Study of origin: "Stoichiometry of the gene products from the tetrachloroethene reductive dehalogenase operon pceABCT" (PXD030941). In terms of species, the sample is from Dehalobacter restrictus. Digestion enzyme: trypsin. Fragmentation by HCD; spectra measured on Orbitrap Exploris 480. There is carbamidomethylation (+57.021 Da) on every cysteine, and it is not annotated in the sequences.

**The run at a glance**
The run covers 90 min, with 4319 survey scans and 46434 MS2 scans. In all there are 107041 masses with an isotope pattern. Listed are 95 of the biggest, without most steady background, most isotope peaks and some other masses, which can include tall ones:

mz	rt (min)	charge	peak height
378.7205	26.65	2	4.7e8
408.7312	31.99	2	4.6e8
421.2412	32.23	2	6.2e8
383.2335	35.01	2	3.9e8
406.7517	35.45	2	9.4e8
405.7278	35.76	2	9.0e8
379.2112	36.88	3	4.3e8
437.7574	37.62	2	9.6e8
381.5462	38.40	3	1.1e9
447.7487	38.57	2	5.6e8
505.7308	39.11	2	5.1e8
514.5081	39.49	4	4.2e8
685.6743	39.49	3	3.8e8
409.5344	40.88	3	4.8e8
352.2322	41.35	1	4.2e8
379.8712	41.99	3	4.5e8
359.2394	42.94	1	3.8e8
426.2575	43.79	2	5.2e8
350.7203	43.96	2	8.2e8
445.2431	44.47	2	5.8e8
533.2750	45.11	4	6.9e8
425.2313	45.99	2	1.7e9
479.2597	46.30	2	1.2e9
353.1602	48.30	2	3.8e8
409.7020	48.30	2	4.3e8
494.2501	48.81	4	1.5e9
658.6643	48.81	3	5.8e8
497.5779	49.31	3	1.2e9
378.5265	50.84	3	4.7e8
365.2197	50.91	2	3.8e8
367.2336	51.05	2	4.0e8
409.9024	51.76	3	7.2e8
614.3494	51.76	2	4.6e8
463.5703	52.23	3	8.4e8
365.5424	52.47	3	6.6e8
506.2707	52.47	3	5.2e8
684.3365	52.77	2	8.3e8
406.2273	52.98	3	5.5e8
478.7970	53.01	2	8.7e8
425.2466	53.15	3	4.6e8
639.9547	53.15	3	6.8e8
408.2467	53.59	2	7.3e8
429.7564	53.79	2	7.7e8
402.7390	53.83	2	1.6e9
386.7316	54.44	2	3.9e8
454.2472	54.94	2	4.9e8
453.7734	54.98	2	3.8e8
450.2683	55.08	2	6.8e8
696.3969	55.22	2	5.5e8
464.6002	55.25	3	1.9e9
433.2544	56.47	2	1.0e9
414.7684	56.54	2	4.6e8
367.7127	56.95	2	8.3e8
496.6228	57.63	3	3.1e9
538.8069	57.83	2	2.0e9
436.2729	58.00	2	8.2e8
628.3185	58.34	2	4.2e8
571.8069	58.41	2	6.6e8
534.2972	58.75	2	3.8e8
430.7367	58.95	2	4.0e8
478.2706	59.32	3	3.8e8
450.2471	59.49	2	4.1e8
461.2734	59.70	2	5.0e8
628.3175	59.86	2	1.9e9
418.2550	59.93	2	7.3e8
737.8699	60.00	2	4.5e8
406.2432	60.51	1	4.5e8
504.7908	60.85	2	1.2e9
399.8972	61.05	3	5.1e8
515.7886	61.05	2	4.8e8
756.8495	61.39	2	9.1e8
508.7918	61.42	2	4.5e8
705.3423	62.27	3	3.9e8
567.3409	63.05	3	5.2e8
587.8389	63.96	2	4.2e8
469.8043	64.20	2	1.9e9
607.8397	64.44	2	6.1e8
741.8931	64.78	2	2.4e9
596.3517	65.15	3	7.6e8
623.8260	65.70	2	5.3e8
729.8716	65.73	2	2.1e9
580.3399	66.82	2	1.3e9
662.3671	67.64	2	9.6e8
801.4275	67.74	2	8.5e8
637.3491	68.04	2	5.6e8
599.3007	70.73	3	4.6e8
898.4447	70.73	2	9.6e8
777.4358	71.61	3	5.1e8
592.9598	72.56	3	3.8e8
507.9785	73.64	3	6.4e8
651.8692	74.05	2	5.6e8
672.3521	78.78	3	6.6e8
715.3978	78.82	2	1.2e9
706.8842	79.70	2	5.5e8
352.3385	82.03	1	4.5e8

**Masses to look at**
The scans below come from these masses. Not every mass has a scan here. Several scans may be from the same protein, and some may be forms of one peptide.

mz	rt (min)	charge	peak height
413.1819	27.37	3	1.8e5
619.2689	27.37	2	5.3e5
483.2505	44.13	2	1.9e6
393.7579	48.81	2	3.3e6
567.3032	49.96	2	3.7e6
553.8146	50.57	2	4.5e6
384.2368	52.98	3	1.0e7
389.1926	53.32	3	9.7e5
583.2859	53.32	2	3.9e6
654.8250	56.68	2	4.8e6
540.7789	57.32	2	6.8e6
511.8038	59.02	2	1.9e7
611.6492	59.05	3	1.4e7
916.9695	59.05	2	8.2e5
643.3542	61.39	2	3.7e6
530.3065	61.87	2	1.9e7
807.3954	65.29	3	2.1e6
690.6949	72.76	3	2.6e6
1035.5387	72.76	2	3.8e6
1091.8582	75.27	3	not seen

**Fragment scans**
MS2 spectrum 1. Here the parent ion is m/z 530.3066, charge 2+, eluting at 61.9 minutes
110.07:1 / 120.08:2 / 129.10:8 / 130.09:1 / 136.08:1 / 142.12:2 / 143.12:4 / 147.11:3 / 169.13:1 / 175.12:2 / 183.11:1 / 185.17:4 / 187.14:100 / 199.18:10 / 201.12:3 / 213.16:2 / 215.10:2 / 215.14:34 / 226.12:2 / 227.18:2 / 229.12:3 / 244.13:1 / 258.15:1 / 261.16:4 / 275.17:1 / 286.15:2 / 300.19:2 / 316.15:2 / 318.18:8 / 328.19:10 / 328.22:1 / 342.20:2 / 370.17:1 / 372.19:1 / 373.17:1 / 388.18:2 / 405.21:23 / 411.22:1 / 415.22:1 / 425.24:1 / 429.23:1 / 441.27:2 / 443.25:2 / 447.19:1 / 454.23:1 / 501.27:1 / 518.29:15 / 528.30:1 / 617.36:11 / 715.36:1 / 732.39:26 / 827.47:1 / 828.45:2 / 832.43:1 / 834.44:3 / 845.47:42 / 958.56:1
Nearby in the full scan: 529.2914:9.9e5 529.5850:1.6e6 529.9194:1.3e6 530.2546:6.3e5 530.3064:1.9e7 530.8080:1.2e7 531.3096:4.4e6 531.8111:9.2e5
Assignments: 147.11 = y1+ +K; 261.16 = y2+ +N; 318.18 = y3+ +G; 405.21 = y4+ +S; 518.29 = y5+ +I; 617.36 = y6+ +V; 732.39 = y7+ +D; 845.47 = y8+ +L; 958.56 = y9+ +L; 215.14 = b2+ +TL; 328.22 = b3+ +L; 443.25 = b4+ +D; 129.10 = y1-H2O+; 130.09 = y1-NH3+; 244.13 = y2-NH3+; 388.18 = y4-NH3+; 501.27 = y5-NH3+; 715.36 = y7-NH3+; 827.47 = y8-H2O+; 828.45 = y8-NH3+; 425.24 = b4-H2O+; 187.14 = a2+; 183.11 = internal IS-H2O; 185.17 = internal VI-CO; 199.18 = internal LL-CO; 201.12 = internal IS; 213.16 = internal VI; 215.10 = internal DV; 227.18 = internal LL; 229.12 = internal LD; 258.15 = internal ISG; 300.19 = internal VIS; 328.19 = internal LDV; 342.20 = internal LLD; 372.19 = internal ISGN; 415.22 = internal DVIS; 441.27 = internal LLDV
First choice: TLLDVISGNK
Confidence: 99%
Runners-up: none
From: RNA polymerase sporulation sigma factor SigH (sigH, A0A857DFN5)

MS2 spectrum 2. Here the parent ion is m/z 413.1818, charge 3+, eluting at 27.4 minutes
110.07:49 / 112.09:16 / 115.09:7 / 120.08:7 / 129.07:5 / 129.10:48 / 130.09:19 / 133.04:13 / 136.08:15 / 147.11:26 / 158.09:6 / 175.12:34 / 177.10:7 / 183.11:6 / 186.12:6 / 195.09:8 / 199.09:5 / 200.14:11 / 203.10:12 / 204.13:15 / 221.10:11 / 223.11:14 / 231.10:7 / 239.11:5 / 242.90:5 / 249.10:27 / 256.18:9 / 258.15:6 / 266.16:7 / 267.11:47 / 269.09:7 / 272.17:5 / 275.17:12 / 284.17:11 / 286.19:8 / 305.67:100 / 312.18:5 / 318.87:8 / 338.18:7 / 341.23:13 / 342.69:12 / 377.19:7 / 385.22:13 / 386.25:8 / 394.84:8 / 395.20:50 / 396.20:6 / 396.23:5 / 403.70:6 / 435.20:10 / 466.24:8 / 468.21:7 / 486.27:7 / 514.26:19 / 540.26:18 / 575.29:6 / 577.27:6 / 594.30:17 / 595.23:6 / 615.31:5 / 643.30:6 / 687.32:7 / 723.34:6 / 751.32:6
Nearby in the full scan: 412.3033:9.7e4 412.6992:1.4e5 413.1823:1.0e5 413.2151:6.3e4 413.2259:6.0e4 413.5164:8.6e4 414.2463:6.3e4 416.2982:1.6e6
Assignments: 147.11 = y1+ +K; 204.13 = y2+ +G; 275.17 = y3+ +A; 435.20 = y4+ +C; 595.23 = y5+ +C; 256.18 = b2+ +RV; 385.22 = b3+ +E; 514.26 = b4+ +E; 643.30 = b5+ +E; 129.10 = y1-H2O+; 130.09 = y1-NH3+; 186.12 = y2-H2O+; 258.15 = y3-NH3+; 120.08 = b2-NH3++; 486.27 = a4+; 615.31 = a5+; 112.09 = imm. R-NH3; 133.04 = imm. C(cam)
First choice: RVEEECCAGK
Confidence: 99%
Runners-up: none
From: Tryptophan--tRNA ligase (trpS, A0A857DHP7)

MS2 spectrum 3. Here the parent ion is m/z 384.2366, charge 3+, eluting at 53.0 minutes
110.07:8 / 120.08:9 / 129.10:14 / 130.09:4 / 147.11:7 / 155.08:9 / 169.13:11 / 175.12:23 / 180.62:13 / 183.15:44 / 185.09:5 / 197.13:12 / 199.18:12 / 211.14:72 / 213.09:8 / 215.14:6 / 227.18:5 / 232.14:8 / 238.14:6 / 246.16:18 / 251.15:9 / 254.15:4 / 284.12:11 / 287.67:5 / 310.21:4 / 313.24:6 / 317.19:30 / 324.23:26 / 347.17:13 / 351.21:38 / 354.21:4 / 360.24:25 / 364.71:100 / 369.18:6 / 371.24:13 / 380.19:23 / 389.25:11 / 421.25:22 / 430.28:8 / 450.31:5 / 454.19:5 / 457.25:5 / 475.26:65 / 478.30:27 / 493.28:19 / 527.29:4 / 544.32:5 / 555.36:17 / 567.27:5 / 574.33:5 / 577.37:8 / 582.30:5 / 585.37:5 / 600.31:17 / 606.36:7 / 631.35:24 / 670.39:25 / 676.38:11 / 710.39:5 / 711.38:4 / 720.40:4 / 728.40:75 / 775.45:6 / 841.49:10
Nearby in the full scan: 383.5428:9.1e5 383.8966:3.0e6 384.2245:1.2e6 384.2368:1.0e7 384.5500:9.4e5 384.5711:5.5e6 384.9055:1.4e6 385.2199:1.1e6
Assignments: 147.11 = y1+ +K; 360.24 = y3+ +GR; 180.62 = y3++; 475.26 = y4+ +D; 238.14 = y4++; 574.33 = y5+ +V; 287.67 = y5++; 631.35 = y6+ +G; 728.40 = y7+ +P; 364.71 = y7++; 841.49 = y8+ +L; 421.25 = y8++; 351.21 = y10+++ +PL; 197.13 = b2+ +VP; 310.21 = b3+ +L; 577.37 = b6+ +LPG; 129.10 = y1-H2O+; 130.09 = y1-NH3+; 457.25 = y4-H2O+; 710.39 = y7-H2O+; 711.38 = y7-NH3+; 169.13 = a2+; 155.08 = internal PG; 183.15 = internal PL-CO; 199.18 = internal LL-CO; 211.14 = internal PL; 227.18 = internal LL; 254.15 = internal PGV; 324.23 = internal PLL; 369.18 = internal PGVD; 478.30 = internal PLLPG; 582.30 = internal PGVDGR
First choice: VPLLPGVDGRK
Confidence: 99%
Runners-up: none
From: Tryptophan--tRNA ligase (trpS, A0A857DHP7)
Probably mixed in: IHEILNIAAR (3+, m/z 383.90): 175.12 = y1+; 246.16 = y2+; 251.15 = b2+; 317.19 = y3+; 380.19 = b3+; 430.28 = y4+; 493.28 = b4+; 544.32 = y5+; 606.36 = b5+; 720.40 = b6+

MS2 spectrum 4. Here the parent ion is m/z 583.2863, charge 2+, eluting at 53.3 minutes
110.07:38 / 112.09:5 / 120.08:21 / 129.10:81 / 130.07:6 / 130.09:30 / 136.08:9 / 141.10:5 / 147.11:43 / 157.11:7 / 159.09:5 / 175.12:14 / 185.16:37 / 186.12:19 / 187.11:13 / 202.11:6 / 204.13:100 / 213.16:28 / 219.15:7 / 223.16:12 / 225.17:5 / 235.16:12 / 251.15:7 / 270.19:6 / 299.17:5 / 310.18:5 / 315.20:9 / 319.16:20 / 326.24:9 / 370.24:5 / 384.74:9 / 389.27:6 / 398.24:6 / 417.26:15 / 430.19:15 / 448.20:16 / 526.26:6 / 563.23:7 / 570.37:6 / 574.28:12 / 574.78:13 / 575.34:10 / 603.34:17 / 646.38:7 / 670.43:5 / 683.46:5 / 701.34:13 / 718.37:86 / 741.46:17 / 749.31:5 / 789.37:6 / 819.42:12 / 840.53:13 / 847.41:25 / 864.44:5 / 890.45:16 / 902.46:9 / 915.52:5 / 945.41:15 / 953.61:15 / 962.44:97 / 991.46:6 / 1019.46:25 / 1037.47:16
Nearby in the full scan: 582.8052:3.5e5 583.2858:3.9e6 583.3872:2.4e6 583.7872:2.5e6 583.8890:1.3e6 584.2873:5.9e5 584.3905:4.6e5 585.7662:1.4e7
Assignments: 147.11 = y1+ +K; 204.13 = y2+ +G; 319.16 = y3+ +D; 448.20 = y4+ +E; 563.23 = y5+ +D; 749.31 = y6+ +W; 270.19 = b2+ +RL; 417.26 = b3+ +F; 603.34 = b4+ +W; 718.37 = b5+ +D; 847.41 = b6+ +E; 962.44 = b7+ +D; 1019.46 = b8+ +G; 129.10 = y1-H2O+; 130.09 = y1-NH3+; 186.12 = y2-H2O+; 187.11 = y2-NH3+; 430.19 = y4-H2O+; 701.34 = b5-NH3+; 945.41 = b7-NH3+; 389.27 = a3+; 575.34 = a4+; 819.42 = a6+; 991.46 = a8+; 574.28 = p-H2O++; 574.78 = p-NH3++; 112.09 = imm. R-NH3; 120.08 = imm. F; 159.09 = imm. W
First choice: RLFWDEDGK
Confidence: 99%
Runners-up: none
From: Tryptophan--tRNA ligase (trpS, A0A857DHP7)
Probably mixed in: VILVANLKPAK (2+, m/z 583.39): 213.16 = b2+; 315.20 = y3+; 326.24 = b3+; 670.43 = y6+; 741.46 = y7+; 840.53 = y8+; 953.61 = y9+

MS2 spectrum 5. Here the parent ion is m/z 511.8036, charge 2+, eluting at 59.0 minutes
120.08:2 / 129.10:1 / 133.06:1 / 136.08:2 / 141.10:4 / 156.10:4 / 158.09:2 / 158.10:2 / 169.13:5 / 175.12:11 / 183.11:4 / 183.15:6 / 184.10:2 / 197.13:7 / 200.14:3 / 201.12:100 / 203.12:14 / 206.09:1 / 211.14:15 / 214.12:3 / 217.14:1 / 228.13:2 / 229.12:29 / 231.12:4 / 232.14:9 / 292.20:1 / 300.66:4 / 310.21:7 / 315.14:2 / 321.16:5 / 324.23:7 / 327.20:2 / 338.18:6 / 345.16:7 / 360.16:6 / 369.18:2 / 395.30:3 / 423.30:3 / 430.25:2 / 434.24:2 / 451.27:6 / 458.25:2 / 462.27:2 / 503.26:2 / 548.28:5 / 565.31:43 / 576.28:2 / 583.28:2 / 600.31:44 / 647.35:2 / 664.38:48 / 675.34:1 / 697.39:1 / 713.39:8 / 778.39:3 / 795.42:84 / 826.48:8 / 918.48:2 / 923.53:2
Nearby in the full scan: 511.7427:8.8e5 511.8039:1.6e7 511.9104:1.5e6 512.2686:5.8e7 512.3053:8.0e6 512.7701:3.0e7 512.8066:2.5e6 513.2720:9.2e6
Relative to scan 3, the neutral mass is about 128.10 Da lighter. Recurring here: scan 3's b2+ and b3+. Moved by the same mass, divided by the ion's charge: scan 3's y3+ to 232.14 (y2+ here), y6+ to 503.26 (y5+ here), y7+ to 600.31 (y6+ here), y7++ to 300.66 (y6++ here), y8+ to 713.39 (y7+ here).
Assignments: 175.12 = y1+ +R; 232.14 = y2+ +G; 503.26 = y5+ +GVD; 600.31 = y6+ +P; 300.66 = y6++; 713.39 = y7+ +L; 826.48 = y8+ +L; 923.53 = y9+ +P; 462.27 = y9++; 197.13 = b2+ +VP; 310.21 = b3+ +L; 423.30 = b4+ +L; 158.09 = y1-NH3+; 583.28 = y6-NH3+; 292.20 = b3-H2O+; 169.13 = a2+; 395.30 = a4+; 324.23 = internal PLL; 369.18 = internal PGVD
First choice: VPLLPGVDGR
Confidence: 99%
Runners-up: none
From: Tryptophan--tRNA ligase (trpS, A0A857DHP7)
Probably mixed in: DIMVNIYR (2+, m/z 512.27): 229.12 = b2+; 338.18 = y2+; 360.16 = b3+; 451.27 = y3+; 565.31 = y4+; 664.38 = y5+; 795.42 = y6+

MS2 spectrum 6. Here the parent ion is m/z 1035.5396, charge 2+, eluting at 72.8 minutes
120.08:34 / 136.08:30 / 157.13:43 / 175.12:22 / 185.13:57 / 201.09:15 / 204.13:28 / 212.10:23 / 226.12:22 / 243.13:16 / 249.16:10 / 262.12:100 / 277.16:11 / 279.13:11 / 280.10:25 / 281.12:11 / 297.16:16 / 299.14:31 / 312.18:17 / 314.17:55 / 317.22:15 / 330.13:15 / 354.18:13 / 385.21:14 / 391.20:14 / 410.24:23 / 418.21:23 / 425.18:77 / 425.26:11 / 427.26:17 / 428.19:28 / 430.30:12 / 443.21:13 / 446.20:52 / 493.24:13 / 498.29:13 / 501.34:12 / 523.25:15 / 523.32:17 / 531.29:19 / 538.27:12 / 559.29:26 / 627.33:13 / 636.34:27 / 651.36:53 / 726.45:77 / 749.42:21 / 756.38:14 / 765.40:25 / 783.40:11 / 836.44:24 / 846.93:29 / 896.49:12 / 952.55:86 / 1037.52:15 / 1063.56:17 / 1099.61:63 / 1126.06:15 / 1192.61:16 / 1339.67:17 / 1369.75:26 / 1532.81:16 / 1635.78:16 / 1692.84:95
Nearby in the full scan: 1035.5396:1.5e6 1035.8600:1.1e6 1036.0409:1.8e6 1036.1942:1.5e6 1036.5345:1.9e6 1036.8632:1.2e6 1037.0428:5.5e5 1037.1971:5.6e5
Assignments: 204.13 = y2+ +GK; 317.22 = y3+ +I; 430.30 = y4+ +L; 501.34 = y5+ +A; 726.45 = y7+ +PQ; 952.55 = y9+ +PE; 1099.61 = y10+ +F; 1369.75 = y13+ +GNV; 1532.81 = y14+ +Y; 262.12 = b2+ +FN; 425.18 = b3+ +Y; 538.27 = b4+ +L; 297.16 = internal PQA; 391.20 = internal NYL; 410.24 = internal PQAL; 418.21 = internal GNVF; 523.25 = internal PEPQA; 523.32 = internal PQALI; 636.34 = internal PEPQAL; 120.08 = imm. F; 136.08 = imm. Y
First choice: FNYLYGNVFPEPQALIGK
Confidence: 99%
Runners-up: none
From: Tryptophan--tRNA ligase (trpS, A0A857DHP7)

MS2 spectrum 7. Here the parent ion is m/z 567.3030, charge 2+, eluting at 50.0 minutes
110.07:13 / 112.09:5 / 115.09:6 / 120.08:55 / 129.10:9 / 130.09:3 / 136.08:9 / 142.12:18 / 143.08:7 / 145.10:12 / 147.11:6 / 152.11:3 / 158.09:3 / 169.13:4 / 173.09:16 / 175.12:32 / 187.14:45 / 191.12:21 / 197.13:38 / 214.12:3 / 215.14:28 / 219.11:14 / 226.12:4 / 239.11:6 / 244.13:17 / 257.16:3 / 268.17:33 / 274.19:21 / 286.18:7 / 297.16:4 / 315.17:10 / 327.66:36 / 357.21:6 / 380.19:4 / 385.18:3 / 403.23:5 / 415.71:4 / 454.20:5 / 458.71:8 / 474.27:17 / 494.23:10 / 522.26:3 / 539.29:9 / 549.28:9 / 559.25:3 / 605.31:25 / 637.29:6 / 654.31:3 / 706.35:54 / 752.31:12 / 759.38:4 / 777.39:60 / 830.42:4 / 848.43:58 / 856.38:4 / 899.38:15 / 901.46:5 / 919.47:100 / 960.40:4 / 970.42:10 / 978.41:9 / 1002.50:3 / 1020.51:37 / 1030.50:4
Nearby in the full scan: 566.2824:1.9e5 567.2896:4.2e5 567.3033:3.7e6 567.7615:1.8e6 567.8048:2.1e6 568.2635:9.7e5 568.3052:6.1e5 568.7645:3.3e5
Assignments: 175.12 = y1+ +R; 274.19 = y2+ +V; 403.23 = y3+ +E; 474.27 = y4+ +A; 605.31 = y5+ +M; 706.35 = y6+ +T; 777.39 = y7+ +A; 848.43 = y8+ +A; 919.47 = y9+ +A; 1020.51 = y10+ +T; 215.14 = b2+ +IT; 286.18 = b3+ +A; 357.21 = b4+ +A; 158.09 = y1-NH3+; 257.16 = y2-NH3+; 759.38 = y7-H2O+; 380.19 = y7-H2O++; 830.42 = y8-H2O+; 415.71 = y8-H2O++; 901.46 = y9-H2O+; 1002.50 = y10-H2O+; 197.13 = b2-H2O+; 268.17 = b3-H2O+; 187.14 = a2+; 115.09 = internal AA-CO; 143.08 = internal AA; 145.10 = internal TA-CO; 173.09 = internal TA; 214.12 = internal AAA; 226.12 = internal TAA-H2O; 244.13 = internal TAA; 315.17 = internal TAAA; 112.09 = imm. R-NH3
First choice: ITAAATMAEVR
Confidence: 99%
Runners-up: none
From: Tryptophan--tRNA ligase (trpS, A0A857DHP7)

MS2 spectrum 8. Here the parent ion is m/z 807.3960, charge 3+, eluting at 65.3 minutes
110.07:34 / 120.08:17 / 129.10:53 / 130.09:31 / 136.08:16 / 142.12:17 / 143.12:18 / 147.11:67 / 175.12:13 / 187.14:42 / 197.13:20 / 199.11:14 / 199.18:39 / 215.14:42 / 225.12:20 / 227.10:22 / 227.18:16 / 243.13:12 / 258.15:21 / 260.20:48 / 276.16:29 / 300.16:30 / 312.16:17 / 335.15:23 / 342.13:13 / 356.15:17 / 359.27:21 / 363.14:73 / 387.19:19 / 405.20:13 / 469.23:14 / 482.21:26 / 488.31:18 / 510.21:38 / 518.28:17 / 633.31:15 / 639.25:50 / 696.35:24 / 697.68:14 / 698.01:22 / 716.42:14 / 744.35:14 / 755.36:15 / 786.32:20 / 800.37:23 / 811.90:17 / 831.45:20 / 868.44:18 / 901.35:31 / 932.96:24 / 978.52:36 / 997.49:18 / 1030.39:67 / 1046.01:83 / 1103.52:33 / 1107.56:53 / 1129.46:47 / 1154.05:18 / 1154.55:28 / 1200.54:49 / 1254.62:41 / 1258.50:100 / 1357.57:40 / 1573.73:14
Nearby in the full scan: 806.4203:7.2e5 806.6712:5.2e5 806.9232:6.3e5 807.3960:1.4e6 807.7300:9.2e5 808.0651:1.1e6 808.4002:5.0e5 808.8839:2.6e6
Assignments: 147.11 = y1+ +K; 276.16 = y2+ +E; 405.20 = y3+ +E; 518.28 = y4+ +I; 633.31 = y5+ +D; 755.36 = y12++; 811.90 = y13++ +I; 868.44 = y14++ +L; 932.96 = y15++ +E; 997.49 = y16++ +E; 1046.01 = y17++ +P; 697.68 = y17+++; 1103.52 = y18++ +D; 1154.05 = y19++ +T; 215.14 = b2+ +IT; 129.10 = y1-H2O+; 130.09 = y1-NH3+; 258.15 = y2-H2O+; 387.19 = y3-H2O+; 197.13 = b2-H2O+; 312.16 = b3-H2O+; 187.14 = a2+; 342.13 = internal DPE; 356.15 = internal PEE; 469.23 = internal PEEL; 120.08 = imm. F; 698.01 = y17+++ M+1; 1154.55 = y19++ M+1
First choice: ITDPEELIISREEFDDIEEK
Confidence: 99%
Runners-up: none
From: RNA polymerase sporulation sigma factor SigH (sigH, A0A857DFN5)

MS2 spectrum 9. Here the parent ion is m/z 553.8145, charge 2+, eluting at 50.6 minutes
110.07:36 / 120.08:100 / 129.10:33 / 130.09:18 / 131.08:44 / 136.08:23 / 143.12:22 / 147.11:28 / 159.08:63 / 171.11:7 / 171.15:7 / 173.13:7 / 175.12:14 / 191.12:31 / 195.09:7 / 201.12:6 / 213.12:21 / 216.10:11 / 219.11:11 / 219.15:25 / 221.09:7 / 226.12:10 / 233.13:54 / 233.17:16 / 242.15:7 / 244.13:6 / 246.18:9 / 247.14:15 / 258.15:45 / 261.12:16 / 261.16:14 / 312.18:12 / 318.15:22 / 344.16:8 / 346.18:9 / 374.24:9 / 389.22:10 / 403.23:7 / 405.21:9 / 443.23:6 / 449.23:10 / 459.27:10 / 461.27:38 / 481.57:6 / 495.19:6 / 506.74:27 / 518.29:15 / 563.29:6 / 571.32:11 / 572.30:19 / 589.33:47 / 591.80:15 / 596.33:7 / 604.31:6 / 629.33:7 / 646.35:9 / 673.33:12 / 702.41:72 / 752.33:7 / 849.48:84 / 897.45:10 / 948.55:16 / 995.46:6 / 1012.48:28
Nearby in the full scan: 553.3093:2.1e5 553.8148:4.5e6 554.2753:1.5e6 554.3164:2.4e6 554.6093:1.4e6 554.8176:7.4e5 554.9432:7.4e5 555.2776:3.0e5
Assignments: 147.11 = y1+ +K; 246.18 = y2+ +V; 374.24 = y3+ +Q; 461.27 = y4+ +S; 589.33 = y5+ +Q; 702.41 = y6+ +I; 849.48 = y7+ +F; 948.55 = y8+ +V; 159.08 = b2+ +SA; 258.15 = b3+ +V; 405.21 = b4+ +F; 518.29 = b5+ +I; 646.35 = b6+ +Q; 129.10 = y1-H2O+; 130.09 = y1-NH3+; 571.32 = y5-H2O+; 572.30 = y5-NH3+; 629.33 = b6-NH3+; 131.08 = a2+; 143.12 = internal AV-CO; 171.11 = internal AV; 216.10 = internal QS; 219.15 = internal VF-CO; 233.17 = internal FI-CO; 242.15 = internal IQ; 247.14 = internal VF; 261.16 = internal FI; 344.16 = internal QSQ; 389.22 = internal FIQ; 443.23 = internal QSQV; 120.08 = imm. F
First choice: SAVFIQSQVK
Confidence: 99%
Runners-up: none
From: Tryptophan--tRNA ligase (trpS, A0A857DHP7)

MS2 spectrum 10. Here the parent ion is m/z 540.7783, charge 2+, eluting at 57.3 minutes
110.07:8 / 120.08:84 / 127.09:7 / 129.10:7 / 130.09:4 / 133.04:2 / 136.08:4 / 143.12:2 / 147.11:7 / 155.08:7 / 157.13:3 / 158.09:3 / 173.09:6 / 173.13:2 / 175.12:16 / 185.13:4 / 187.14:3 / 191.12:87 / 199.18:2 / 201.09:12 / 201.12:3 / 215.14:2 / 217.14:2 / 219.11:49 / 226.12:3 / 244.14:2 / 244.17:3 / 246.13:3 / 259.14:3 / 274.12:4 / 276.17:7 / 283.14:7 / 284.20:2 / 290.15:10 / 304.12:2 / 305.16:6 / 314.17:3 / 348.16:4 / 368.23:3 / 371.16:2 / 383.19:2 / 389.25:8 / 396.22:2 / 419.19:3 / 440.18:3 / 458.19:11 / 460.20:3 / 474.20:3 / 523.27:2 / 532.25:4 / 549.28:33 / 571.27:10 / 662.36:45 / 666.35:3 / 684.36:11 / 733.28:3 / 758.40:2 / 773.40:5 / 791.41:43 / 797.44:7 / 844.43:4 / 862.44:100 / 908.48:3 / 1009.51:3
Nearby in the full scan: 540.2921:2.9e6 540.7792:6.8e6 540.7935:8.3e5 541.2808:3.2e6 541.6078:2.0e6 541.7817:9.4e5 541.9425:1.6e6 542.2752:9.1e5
Assignments: 175.12 = y1+ +R; 276.17 = y2+ +T; 389.25 = y3+ +I; 549.28 = y4+ +C; 662.36 = y5+ +L; 791.41 = y6+ +E; 862.44 = y7+ +A; 1009.51 = y8+ +F; 219.11 = b2+ +AF; 290.15 = b3+ +A; 419.19 = b4+ +E; 158.09 = y1-NH3+; 259.14 = y2-NH3+; 532.25 = y4-NH3+; 773.40 = y6-H2O+; 844.43 = y7-H2O+; 191.12 = a2+; 173.09 = internal AE-CO; 187.14 = internal IT-CO; 201.09 = internal AE; 215.14 = internal IT; 246.13 = internal LC-CO; 274.12 = internal LC; 314.17 = internal AEL; 348.16 = internal FAE; 474.20 = internal AELC; 120.08 = imm. F; 133.04 = imm. C(cam)
First choice: AFAELCITR
Confidence: 65%
Runners-up: AFAEICITR, probability 30%
From: RNA polymerase sporulation sigma factor SigH (sigH, A0A857DFN5)

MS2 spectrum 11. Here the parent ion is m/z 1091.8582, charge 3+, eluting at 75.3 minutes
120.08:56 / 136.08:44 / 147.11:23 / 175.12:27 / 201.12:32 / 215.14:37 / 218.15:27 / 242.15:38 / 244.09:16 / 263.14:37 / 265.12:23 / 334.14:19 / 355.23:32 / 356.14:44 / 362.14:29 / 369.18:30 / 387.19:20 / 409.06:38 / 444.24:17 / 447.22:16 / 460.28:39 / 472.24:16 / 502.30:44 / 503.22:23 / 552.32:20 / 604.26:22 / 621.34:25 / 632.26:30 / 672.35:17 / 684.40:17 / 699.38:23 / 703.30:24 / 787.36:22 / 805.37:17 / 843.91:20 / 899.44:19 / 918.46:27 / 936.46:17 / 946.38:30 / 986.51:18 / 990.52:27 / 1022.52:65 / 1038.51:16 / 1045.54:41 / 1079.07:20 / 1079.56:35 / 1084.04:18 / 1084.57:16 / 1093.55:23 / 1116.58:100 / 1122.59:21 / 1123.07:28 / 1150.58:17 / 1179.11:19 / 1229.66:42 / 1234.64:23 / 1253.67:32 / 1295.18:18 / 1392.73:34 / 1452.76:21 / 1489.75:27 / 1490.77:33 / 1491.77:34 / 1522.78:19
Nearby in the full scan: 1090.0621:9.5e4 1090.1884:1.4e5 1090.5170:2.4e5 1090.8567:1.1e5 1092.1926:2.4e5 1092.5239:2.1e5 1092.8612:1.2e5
Assignments: 147.11 = y1+ +K; 218.15 = y2+ +A; 460.28 = y4+ +EL; 1045.54 = y9+; 1116.58 = y10+ +A; 1229.66 = y11+ +I; 1392.73 = y12+ +Y; 265.12 = b2+ +TY; 936.46 = b8+; 201.12 = y2-NH3+; 334.14 = b3-H2O+; 447.22 = b4-H2O+; 805.37 = b7-H2O+; 356.14 = internal PEE; 472.24 = internal IQTE; 503.22 = internal PEEF; 632.26 = internal PEEFE; 703.30 = internal PEEFEA; 120.08 = imm. F; 136.08 = imm. Y
First choice: TYSIQTEIPEEFEANEYIADEELVELAK
Confidence: 90%
Runners-up: none
From: RNA polymerase sporulation sigma factor SigH (sigH, A0A857DFN5)

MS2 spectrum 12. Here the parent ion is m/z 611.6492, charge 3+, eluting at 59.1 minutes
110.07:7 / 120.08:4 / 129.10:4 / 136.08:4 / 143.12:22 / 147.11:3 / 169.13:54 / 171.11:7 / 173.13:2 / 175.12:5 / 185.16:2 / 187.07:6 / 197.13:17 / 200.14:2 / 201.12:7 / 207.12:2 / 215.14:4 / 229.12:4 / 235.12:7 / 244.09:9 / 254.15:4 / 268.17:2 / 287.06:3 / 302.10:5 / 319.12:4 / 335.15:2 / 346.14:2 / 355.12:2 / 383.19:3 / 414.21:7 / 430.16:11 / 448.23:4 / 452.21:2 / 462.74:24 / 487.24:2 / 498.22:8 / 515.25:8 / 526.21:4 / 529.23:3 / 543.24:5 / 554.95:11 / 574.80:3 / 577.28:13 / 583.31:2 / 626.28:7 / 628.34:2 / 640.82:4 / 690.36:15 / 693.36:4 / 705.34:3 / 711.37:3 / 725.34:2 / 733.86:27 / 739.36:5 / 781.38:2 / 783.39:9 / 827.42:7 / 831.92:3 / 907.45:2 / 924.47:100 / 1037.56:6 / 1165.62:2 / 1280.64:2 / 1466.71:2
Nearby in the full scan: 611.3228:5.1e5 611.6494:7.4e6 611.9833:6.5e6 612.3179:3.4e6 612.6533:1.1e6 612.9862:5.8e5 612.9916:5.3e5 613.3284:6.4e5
Assignments: 175.12 = y1+ +R; 335.15 = y2+ +C; 448.23 = y3+ +L; 577.28 = y4+ +E; 690.36 = y5+ +I; 827.42 = y6+ +H; 414.21 = y6++; 924.47 = y7+ +P; 462.74 = y7++; 1037.56 = y8+ +I; 1165.62 = y9+ +Q; 583.31 = y9++; 1280.64 = y10+ +D; 640.82 = y10++; 705.34 = y11++ +E; 1466.71 = y12+ +G; 733.86 = y12++; 783.39 = y13++ +V; 831.92 = y14++ +P; 554.95 = y14+++; 171.11 = b2+ +AV; 268.17 = b3+ +P; 907.45 = y7-NH3+; 574.80 = y9-NH3++; 725.34 = y12-NH3++; 143.12 = a2+; 169.13 = internal VP-CO; 187.07 = internal GE; 197.13 = internal VP; 207.12 = internal PH-CO; 235.12 = internal PH; 244.09 = internal DQ; 254.15 = internal PVG; 302.10 = internal GED; 383.19 = internal PVGE; 430.16 = internal GEDQ; 498.22 = internal PVGED; 626.28 = internal PVGEDQ; 110.07 = imm. H
First choice: AVPVGEDQIPHIELCR
Confidence: 99%
Runners-up: none
From: Tryptophan--tRNA ligase (trpS, A0A857DHP7)

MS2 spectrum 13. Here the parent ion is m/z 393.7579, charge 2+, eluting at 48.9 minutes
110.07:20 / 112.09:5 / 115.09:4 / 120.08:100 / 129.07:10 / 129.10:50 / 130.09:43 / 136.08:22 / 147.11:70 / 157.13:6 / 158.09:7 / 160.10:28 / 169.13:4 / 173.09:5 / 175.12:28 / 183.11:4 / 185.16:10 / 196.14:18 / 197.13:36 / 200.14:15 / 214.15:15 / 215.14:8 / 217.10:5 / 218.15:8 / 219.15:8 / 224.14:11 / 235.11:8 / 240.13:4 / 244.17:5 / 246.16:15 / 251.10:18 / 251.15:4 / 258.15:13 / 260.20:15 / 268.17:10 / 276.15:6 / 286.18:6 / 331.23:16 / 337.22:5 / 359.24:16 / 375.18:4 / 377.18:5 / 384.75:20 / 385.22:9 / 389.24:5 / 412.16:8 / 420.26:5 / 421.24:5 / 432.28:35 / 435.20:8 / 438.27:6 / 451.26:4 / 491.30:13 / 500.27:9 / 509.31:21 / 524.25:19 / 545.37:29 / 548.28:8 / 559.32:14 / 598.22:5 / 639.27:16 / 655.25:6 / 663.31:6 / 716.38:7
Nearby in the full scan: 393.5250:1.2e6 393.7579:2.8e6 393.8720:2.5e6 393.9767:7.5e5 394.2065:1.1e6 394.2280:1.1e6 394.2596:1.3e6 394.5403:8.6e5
Assignments: 147.11 = y1+ +K; 260.20 = y2+ +I; 331.23 = y3+ +A; 432.28 = y4+ +T; 545.37 = y5+ +I; 129.10 = y1-H2O+; 130.09 = y1-NH3+; 224.14 = b2-H2O+; 337.22 = b3-H2O+; 438.27 = b4-H2O+; 509.31 = b5-H2O+; 214.15 = a2+; 384.75 = p-H2O++; 268.17 = internal ITA-H2O; 286.18 = internal ITA
First choice: QIITAIK
Confidence: 99%
Runners-up: none
From: RNA polymerase sporulation sigma factor SigH (sigH, A0A857DFN5)

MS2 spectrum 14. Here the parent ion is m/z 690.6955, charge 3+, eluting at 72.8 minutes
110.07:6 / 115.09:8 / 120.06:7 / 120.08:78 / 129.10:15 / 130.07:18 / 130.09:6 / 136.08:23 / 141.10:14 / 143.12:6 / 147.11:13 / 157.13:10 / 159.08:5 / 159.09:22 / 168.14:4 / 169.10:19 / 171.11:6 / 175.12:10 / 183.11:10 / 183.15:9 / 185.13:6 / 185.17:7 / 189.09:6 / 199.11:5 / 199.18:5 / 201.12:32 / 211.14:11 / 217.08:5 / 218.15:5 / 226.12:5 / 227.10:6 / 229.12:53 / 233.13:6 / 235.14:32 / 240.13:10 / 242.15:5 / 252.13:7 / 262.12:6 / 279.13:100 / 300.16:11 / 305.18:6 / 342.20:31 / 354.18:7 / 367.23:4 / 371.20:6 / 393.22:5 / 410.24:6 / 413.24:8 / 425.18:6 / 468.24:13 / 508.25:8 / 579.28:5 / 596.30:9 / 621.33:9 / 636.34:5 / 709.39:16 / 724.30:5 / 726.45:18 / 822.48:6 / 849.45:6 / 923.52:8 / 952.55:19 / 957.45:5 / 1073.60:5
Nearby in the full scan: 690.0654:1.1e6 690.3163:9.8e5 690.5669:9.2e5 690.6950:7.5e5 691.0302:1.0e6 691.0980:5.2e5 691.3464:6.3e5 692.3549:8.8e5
Same neutral mass as scan 6, at another charge and at about the same time. Shared peaks include scan 6's b2+, b3+, y7+ and y9+.
Assignments: 147.11 = y1+ +K; 726.45 = y7+; 952.55 = y9+ +PE; 262.12 = b2+ +FN; 425.18 = b3+ +Y; 129.10 = y1-H2O+; 130.09 = y1-NH3+; 410.24 = internal PQAL; 636.34 = internal PEPQAL; 120.08 = imm. F; 136.08 = imm. Y
First choice: FNYLYGNVFPEPQALIGK
Confidence: 90%
Runners-up: none
From: Tryptophan--tRNA ligase (trpS, A0A857DHP7)

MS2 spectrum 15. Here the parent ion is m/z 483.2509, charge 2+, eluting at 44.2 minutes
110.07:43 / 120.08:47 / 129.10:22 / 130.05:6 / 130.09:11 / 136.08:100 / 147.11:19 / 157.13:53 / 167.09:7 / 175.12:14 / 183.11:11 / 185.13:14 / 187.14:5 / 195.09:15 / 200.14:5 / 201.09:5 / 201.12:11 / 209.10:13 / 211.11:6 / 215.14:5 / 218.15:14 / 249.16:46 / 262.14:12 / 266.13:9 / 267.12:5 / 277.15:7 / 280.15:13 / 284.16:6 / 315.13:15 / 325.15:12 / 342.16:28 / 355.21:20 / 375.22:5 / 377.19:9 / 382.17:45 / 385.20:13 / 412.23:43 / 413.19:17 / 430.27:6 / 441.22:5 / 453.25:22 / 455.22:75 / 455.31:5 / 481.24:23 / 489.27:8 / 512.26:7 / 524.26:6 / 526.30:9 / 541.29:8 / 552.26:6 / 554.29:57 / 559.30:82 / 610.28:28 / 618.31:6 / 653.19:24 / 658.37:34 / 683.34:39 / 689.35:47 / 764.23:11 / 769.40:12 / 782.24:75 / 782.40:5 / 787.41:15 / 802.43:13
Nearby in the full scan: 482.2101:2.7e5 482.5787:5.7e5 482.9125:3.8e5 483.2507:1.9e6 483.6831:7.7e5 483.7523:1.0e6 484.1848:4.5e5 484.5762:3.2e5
Assignments: 147.11 = y1+ +K; 262.14 = y2+ +D; 375.22 = y3+ +I; 489.27 = y4+ +N; 618.31 = y5+ +E; 689.35 = y6+ +A; 802.43 = y7+ +L; 277.15 = b2+ +YL; 129.10 = y1-H2O+; 130.09 = y1-NH3+; 249.16 = a2+; 315.13 = internal AEN; 136.08 = imm. Y
First choice: YLAENIDK
Confidence: 99%
Runners-up: none
From: Tryptophan--tRNA ligase (trpS, A0A857DHP7)

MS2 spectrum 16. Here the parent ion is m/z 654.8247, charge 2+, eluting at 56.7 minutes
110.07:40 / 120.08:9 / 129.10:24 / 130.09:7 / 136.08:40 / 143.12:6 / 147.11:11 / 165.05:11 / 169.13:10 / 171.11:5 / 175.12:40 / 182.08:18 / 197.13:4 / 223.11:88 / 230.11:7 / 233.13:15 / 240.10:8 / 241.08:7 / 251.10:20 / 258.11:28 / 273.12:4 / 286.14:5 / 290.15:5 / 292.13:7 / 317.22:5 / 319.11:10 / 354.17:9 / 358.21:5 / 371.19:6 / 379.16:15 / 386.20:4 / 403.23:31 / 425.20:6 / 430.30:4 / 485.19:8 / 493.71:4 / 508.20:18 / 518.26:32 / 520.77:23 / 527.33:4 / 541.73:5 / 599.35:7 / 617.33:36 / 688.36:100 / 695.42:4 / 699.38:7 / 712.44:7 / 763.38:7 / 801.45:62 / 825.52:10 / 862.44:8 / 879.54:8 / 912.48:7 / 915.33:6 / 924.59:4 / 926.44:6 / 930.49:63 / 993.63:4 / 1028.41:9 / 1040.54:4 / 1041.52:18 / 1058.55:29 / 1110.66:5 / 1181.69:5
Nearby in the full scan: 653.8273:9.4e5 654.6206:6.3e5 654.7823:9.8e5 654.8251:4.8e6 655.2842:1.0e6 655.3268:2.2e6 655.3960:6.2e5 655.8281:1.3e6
Assignments: 175.12 = y1+ +R; 290.15 = y2+ +D; 403.23 = y3+ +L; 518.26 = y4+ +D; 617.33 = y5+ +V; 688.36 = y6+ +A; 801.45 = y7+ +I; 930.49 = y8+ +E; 1058.55 = y9+ +Q; 251.10 = b2+ +SY; 379.16 = b3+ +Q; 508.20 = b4+ +E; 273.12 = y2-NH3+; 386.20 = y3-NH3+; 912.48 = y8-H2O+; 1040.54 = y9-H2O+; 1041.52 = y9-NH3+; 520.77 = y9-H2O++; 223.11 = a2+; 143.12 = internal AV-CO; 171.11 = internal AV; 230.11 = internal QE-CO; 240.10 = internal QE-H2O; 258.11 = internal QE; 286.14 = internal AVD; 292.13 = internal YQ; 371.19 = internal QEI; 136.08 = imm. Y
First choice: SYQEIAVDLDR
Confidence: 99%
Runners-up: none
From: RNA polymerase sporulation sigma factor SigH (sigH, A0A857DFN5)
Probably mixed in: KADAVLLGAIGGPK (2+, m/z 655.40): 147.11 = y1+; 358.21 = y4+; 599.35 = y7+; 712.44 = y8+; 825.52 = y9+; 924.59 = y10+; 1110.66 = y12+; 1181.69 = y13+

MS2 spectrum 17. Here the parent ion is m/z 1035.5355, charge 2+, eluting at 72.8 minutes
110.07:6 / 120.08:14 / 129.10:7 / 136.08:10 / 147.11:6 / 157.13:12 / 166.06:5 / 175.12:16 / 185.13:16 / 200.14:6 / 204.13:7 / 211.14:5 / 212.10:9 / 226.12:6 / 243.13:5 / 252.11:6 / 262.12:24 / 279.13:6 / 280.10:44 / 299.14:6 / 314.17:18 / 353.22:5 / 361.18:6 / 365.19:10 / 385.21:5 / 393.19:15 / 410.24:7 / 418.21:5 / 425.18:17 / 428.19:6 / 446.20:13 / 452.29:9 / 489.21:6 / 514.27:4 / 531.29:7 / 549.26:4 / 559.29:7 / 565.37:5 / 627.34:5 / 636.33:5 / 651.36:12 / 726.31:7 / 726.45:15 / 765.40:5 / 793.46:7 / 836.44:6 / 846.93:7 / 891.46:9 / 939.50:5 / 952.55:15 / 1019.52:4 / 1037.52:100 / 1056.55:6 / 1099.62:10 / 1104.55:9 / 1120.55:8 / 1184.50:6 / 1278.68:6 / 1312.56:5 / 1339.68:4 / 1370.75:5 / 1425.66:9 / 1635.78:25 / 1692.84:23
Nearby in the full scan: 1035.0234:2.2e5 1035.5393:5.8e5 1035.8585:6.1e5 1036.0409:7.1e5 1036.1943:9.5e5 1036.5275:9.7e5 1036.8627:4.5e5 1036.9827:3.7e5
The same precursor as scan 6 and at about the same time. The peaks in common include that scan's b2+, b3+, y2+, y7+, y9+ and y10+.
Assignments: 147.11 = y1+ +K; 204.13 = y2+ +G; 726.45 = y7+; 952.55 = y9+ +PE; 1099.62 = y10+ +F; 262.12 = b2+ +FN; 425.18 = b3+ +Y; 129.10 = y1-H2O+; 120.08 = imm. F; 136.08 = imm. Y
First choice: FNYLYGNVFPEPQALIGK
Confidence: 90%
Runners-up: none
From: Tryptophan--tRNA ligase (trpS, A0A857DHP7)

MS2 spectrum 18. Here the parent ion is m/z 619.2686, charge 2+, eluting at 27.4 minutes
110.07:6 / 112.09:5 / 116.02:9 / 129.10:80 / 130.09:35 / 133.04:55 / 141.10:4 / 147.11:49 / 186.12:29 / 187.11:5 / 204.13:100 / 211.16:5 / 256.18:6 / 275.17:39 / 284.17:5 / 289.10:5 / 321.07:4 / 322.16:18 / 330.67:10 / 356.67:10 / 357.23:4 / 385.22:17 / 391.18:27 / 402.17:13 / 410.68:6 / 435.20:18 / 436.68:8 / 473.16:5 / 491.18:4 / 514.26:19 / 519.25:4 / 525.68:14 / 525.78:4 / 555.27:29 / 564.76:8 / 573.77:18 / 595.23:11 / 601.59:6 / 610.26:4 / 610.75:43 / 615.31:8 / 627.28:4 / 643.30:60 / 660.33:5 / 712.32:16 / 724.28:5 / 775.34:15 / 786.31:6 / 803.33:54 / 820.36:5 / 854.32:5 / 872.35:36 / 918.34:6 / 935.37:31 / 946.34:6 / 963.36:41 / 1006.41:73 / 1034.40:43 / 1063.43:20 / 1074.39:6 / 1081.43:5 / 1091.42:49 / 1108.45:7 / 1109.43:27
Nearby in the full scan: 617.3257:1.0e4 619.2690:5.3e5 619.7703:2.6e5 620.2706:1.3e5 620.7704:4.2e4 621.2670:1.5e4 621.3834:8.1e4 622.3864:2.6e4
The same neutral mass as scan 2, at another charge and at about the same time. Recurring here: that scan's b3+, b4+, b5+, y1+, y2+, y3+, y4+ and y5+.
Assignments: 147.11 = y1+ +K; 204.13 = y2+ +G; 275.17 = y3+ +A; 435.20 = y4+ +C; 595.23 = y5+ +C; 724.28 = y6+ +E; 1081.43 = y9+ +VEE; 256.18 = b2+ +RV; 385.22 = b3+ +E; 514.26 = b4+ +E; 643.30 = b5+ +E; 322.16 = b5++; 803.33 = b6+ +C; 402.17 = b6++; 963.36 = b7+ +C; 1034.40 = b8+ +A; 1091.42 = b9+ +G; 129.10 = y1-H2O+; 130.09 = y1-NH3+; 186.12 = y2-H2O+; 187.11 = y2-NH3+; 786.31 = b6-NH3+; 946.34 = b7-NH3+; 1074.39 = b9-NH3+; 357.23 = a3+; 615.31 = a5+; 775.34 = a6+; 935.37 = a7+; 1006.41 = a8+; 1063.43 = a9+; 610.26 = p-H2O++; 610.75 = p-NH3++; 289.10 = internal CAG; 321.07 = internal CC; 112.09 = imm. R-NH3; 133.04 = imm. C(cam)
First choice: RVEEECCAGK
Confidence: 99%
Runners-up: none
From: Tryptophan--tRNA ligase (trpS, A0A857DHP7)

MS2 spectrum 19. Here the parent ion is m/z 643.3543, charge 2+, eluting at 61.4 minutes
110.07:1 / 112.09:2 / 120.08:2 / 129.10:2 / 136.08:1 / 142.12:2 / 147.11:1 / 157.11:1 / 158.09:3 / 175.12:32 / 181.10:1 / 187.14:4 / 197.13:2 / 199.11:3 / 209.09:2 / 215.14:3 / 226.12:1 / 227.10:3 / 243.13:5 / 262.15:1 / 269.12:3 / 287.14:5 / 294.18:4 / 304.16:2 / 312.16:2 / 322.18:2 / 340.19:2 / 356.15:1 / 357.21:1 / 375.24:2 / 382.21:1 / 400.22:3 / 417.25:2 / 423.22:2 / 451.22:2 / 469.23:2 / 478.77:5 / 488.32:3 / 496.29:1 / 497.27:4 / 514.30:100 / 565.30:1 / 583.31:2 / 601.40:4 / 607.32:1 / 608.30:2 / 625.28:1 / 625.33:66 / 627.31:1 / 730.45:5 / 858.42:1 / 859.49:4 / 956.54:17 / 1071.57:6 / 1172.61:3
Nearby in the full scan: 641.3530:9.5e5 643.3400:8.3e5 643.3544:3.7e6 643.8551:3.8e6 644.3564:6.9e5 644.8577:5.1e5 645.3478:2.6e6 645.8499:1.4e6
Assignments: 175.12 = y1+ +R; 262.15 = y2+ +S; 375.24 = y3+ +I; 488.32 = y4+ +I; 601.40 = y5+ +L; 730.45 = y6+ +E; 859.49 = y7+ +E; 956.54 = y8+ +P; 478.77 = y8++; 1071.57 = y9+ +D; 1172.61 = y10+ +T; 215.14 = b2+ +IT; 157.11 = y1-H2O+; 158.09 = y1-NH3+; 357.21 = y6-NH3++; 197.13 = b2-H2O+; 312.16 = b3-H2O+; 187.14 = a2+; 356.15 = internal PEE; 469.23 = internal PEEL; 112.09 = imm. R-NH3
First choice: ITDPEELIISR
Confidence: 99%
Runners-up: none
From: RNA polymerase sporulation sigma factor SigH (sigH, A0A857DFN5)

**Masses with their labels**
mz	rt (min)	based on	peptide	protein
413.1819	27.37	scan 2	RVEEECCAGK	trpS
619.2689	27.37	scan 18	RVEEECCAGK	trpS
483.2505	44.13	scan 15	YLAENIDK	trpS
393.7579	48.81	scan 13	QIITAIK	sigH
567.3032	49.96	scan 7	ITAAATMAEVR	trpS
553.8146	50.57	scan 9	SAVFIQSQVK	trpS
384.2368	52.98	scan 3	VPLLPGVDGRK	trpS
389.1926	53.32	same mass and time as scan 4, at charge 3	RLFWDEDGK	trpS
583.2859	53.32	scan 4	RLFWDEDGK	trpS
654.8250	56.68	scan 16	SYQEIAVDLDR	sigH
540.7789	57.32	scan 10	AFAELCITR (I or L uncertain)	sigH
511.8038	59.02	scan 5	VPLLPGVDGR	trpS
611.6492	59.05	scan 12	AVPVGEDQIPHIELCR	trpS
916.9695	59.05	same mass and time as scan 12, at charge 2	AVPVGEDQIPHIELCR	trpS
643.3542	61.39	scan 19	ITDPEELIISR	sigH
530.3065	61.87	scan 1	TLLDVISGNK	sigH
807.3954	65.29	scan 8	ITDPEELIISREEFDDIEEK	sigH
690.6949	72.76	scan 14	FNYLYGNVFPEPQALIGK	trpS
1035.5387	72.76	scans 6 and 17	FNYLYGNVFPEPQALIGK	trpS
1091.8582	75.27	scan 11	TYSIQTEIPEEFEANEYIADEELVELAK	sigH

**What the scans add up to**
- Scans 1, 8, 10, 11, 13, 16 and 19: 7 peptides of RNA polymerase sporulation sigma factor SigH (sigH, A0A857DFN5). These scans cover residues 2-29, 89-104, 132-161 and 182-192 of its 217 residues.
- Scans 2, 3, 4, 5, 6, 7, 9, 12, 14, 15, 17 and 18: 9 peptides of Tryptophan--tRNA ligase (trpS, A0A857DHP7). These scans cover residues 76-85, 146-161, 167-195, 253-262, 271-278, 287-295 and 309-319 of its 324 residues.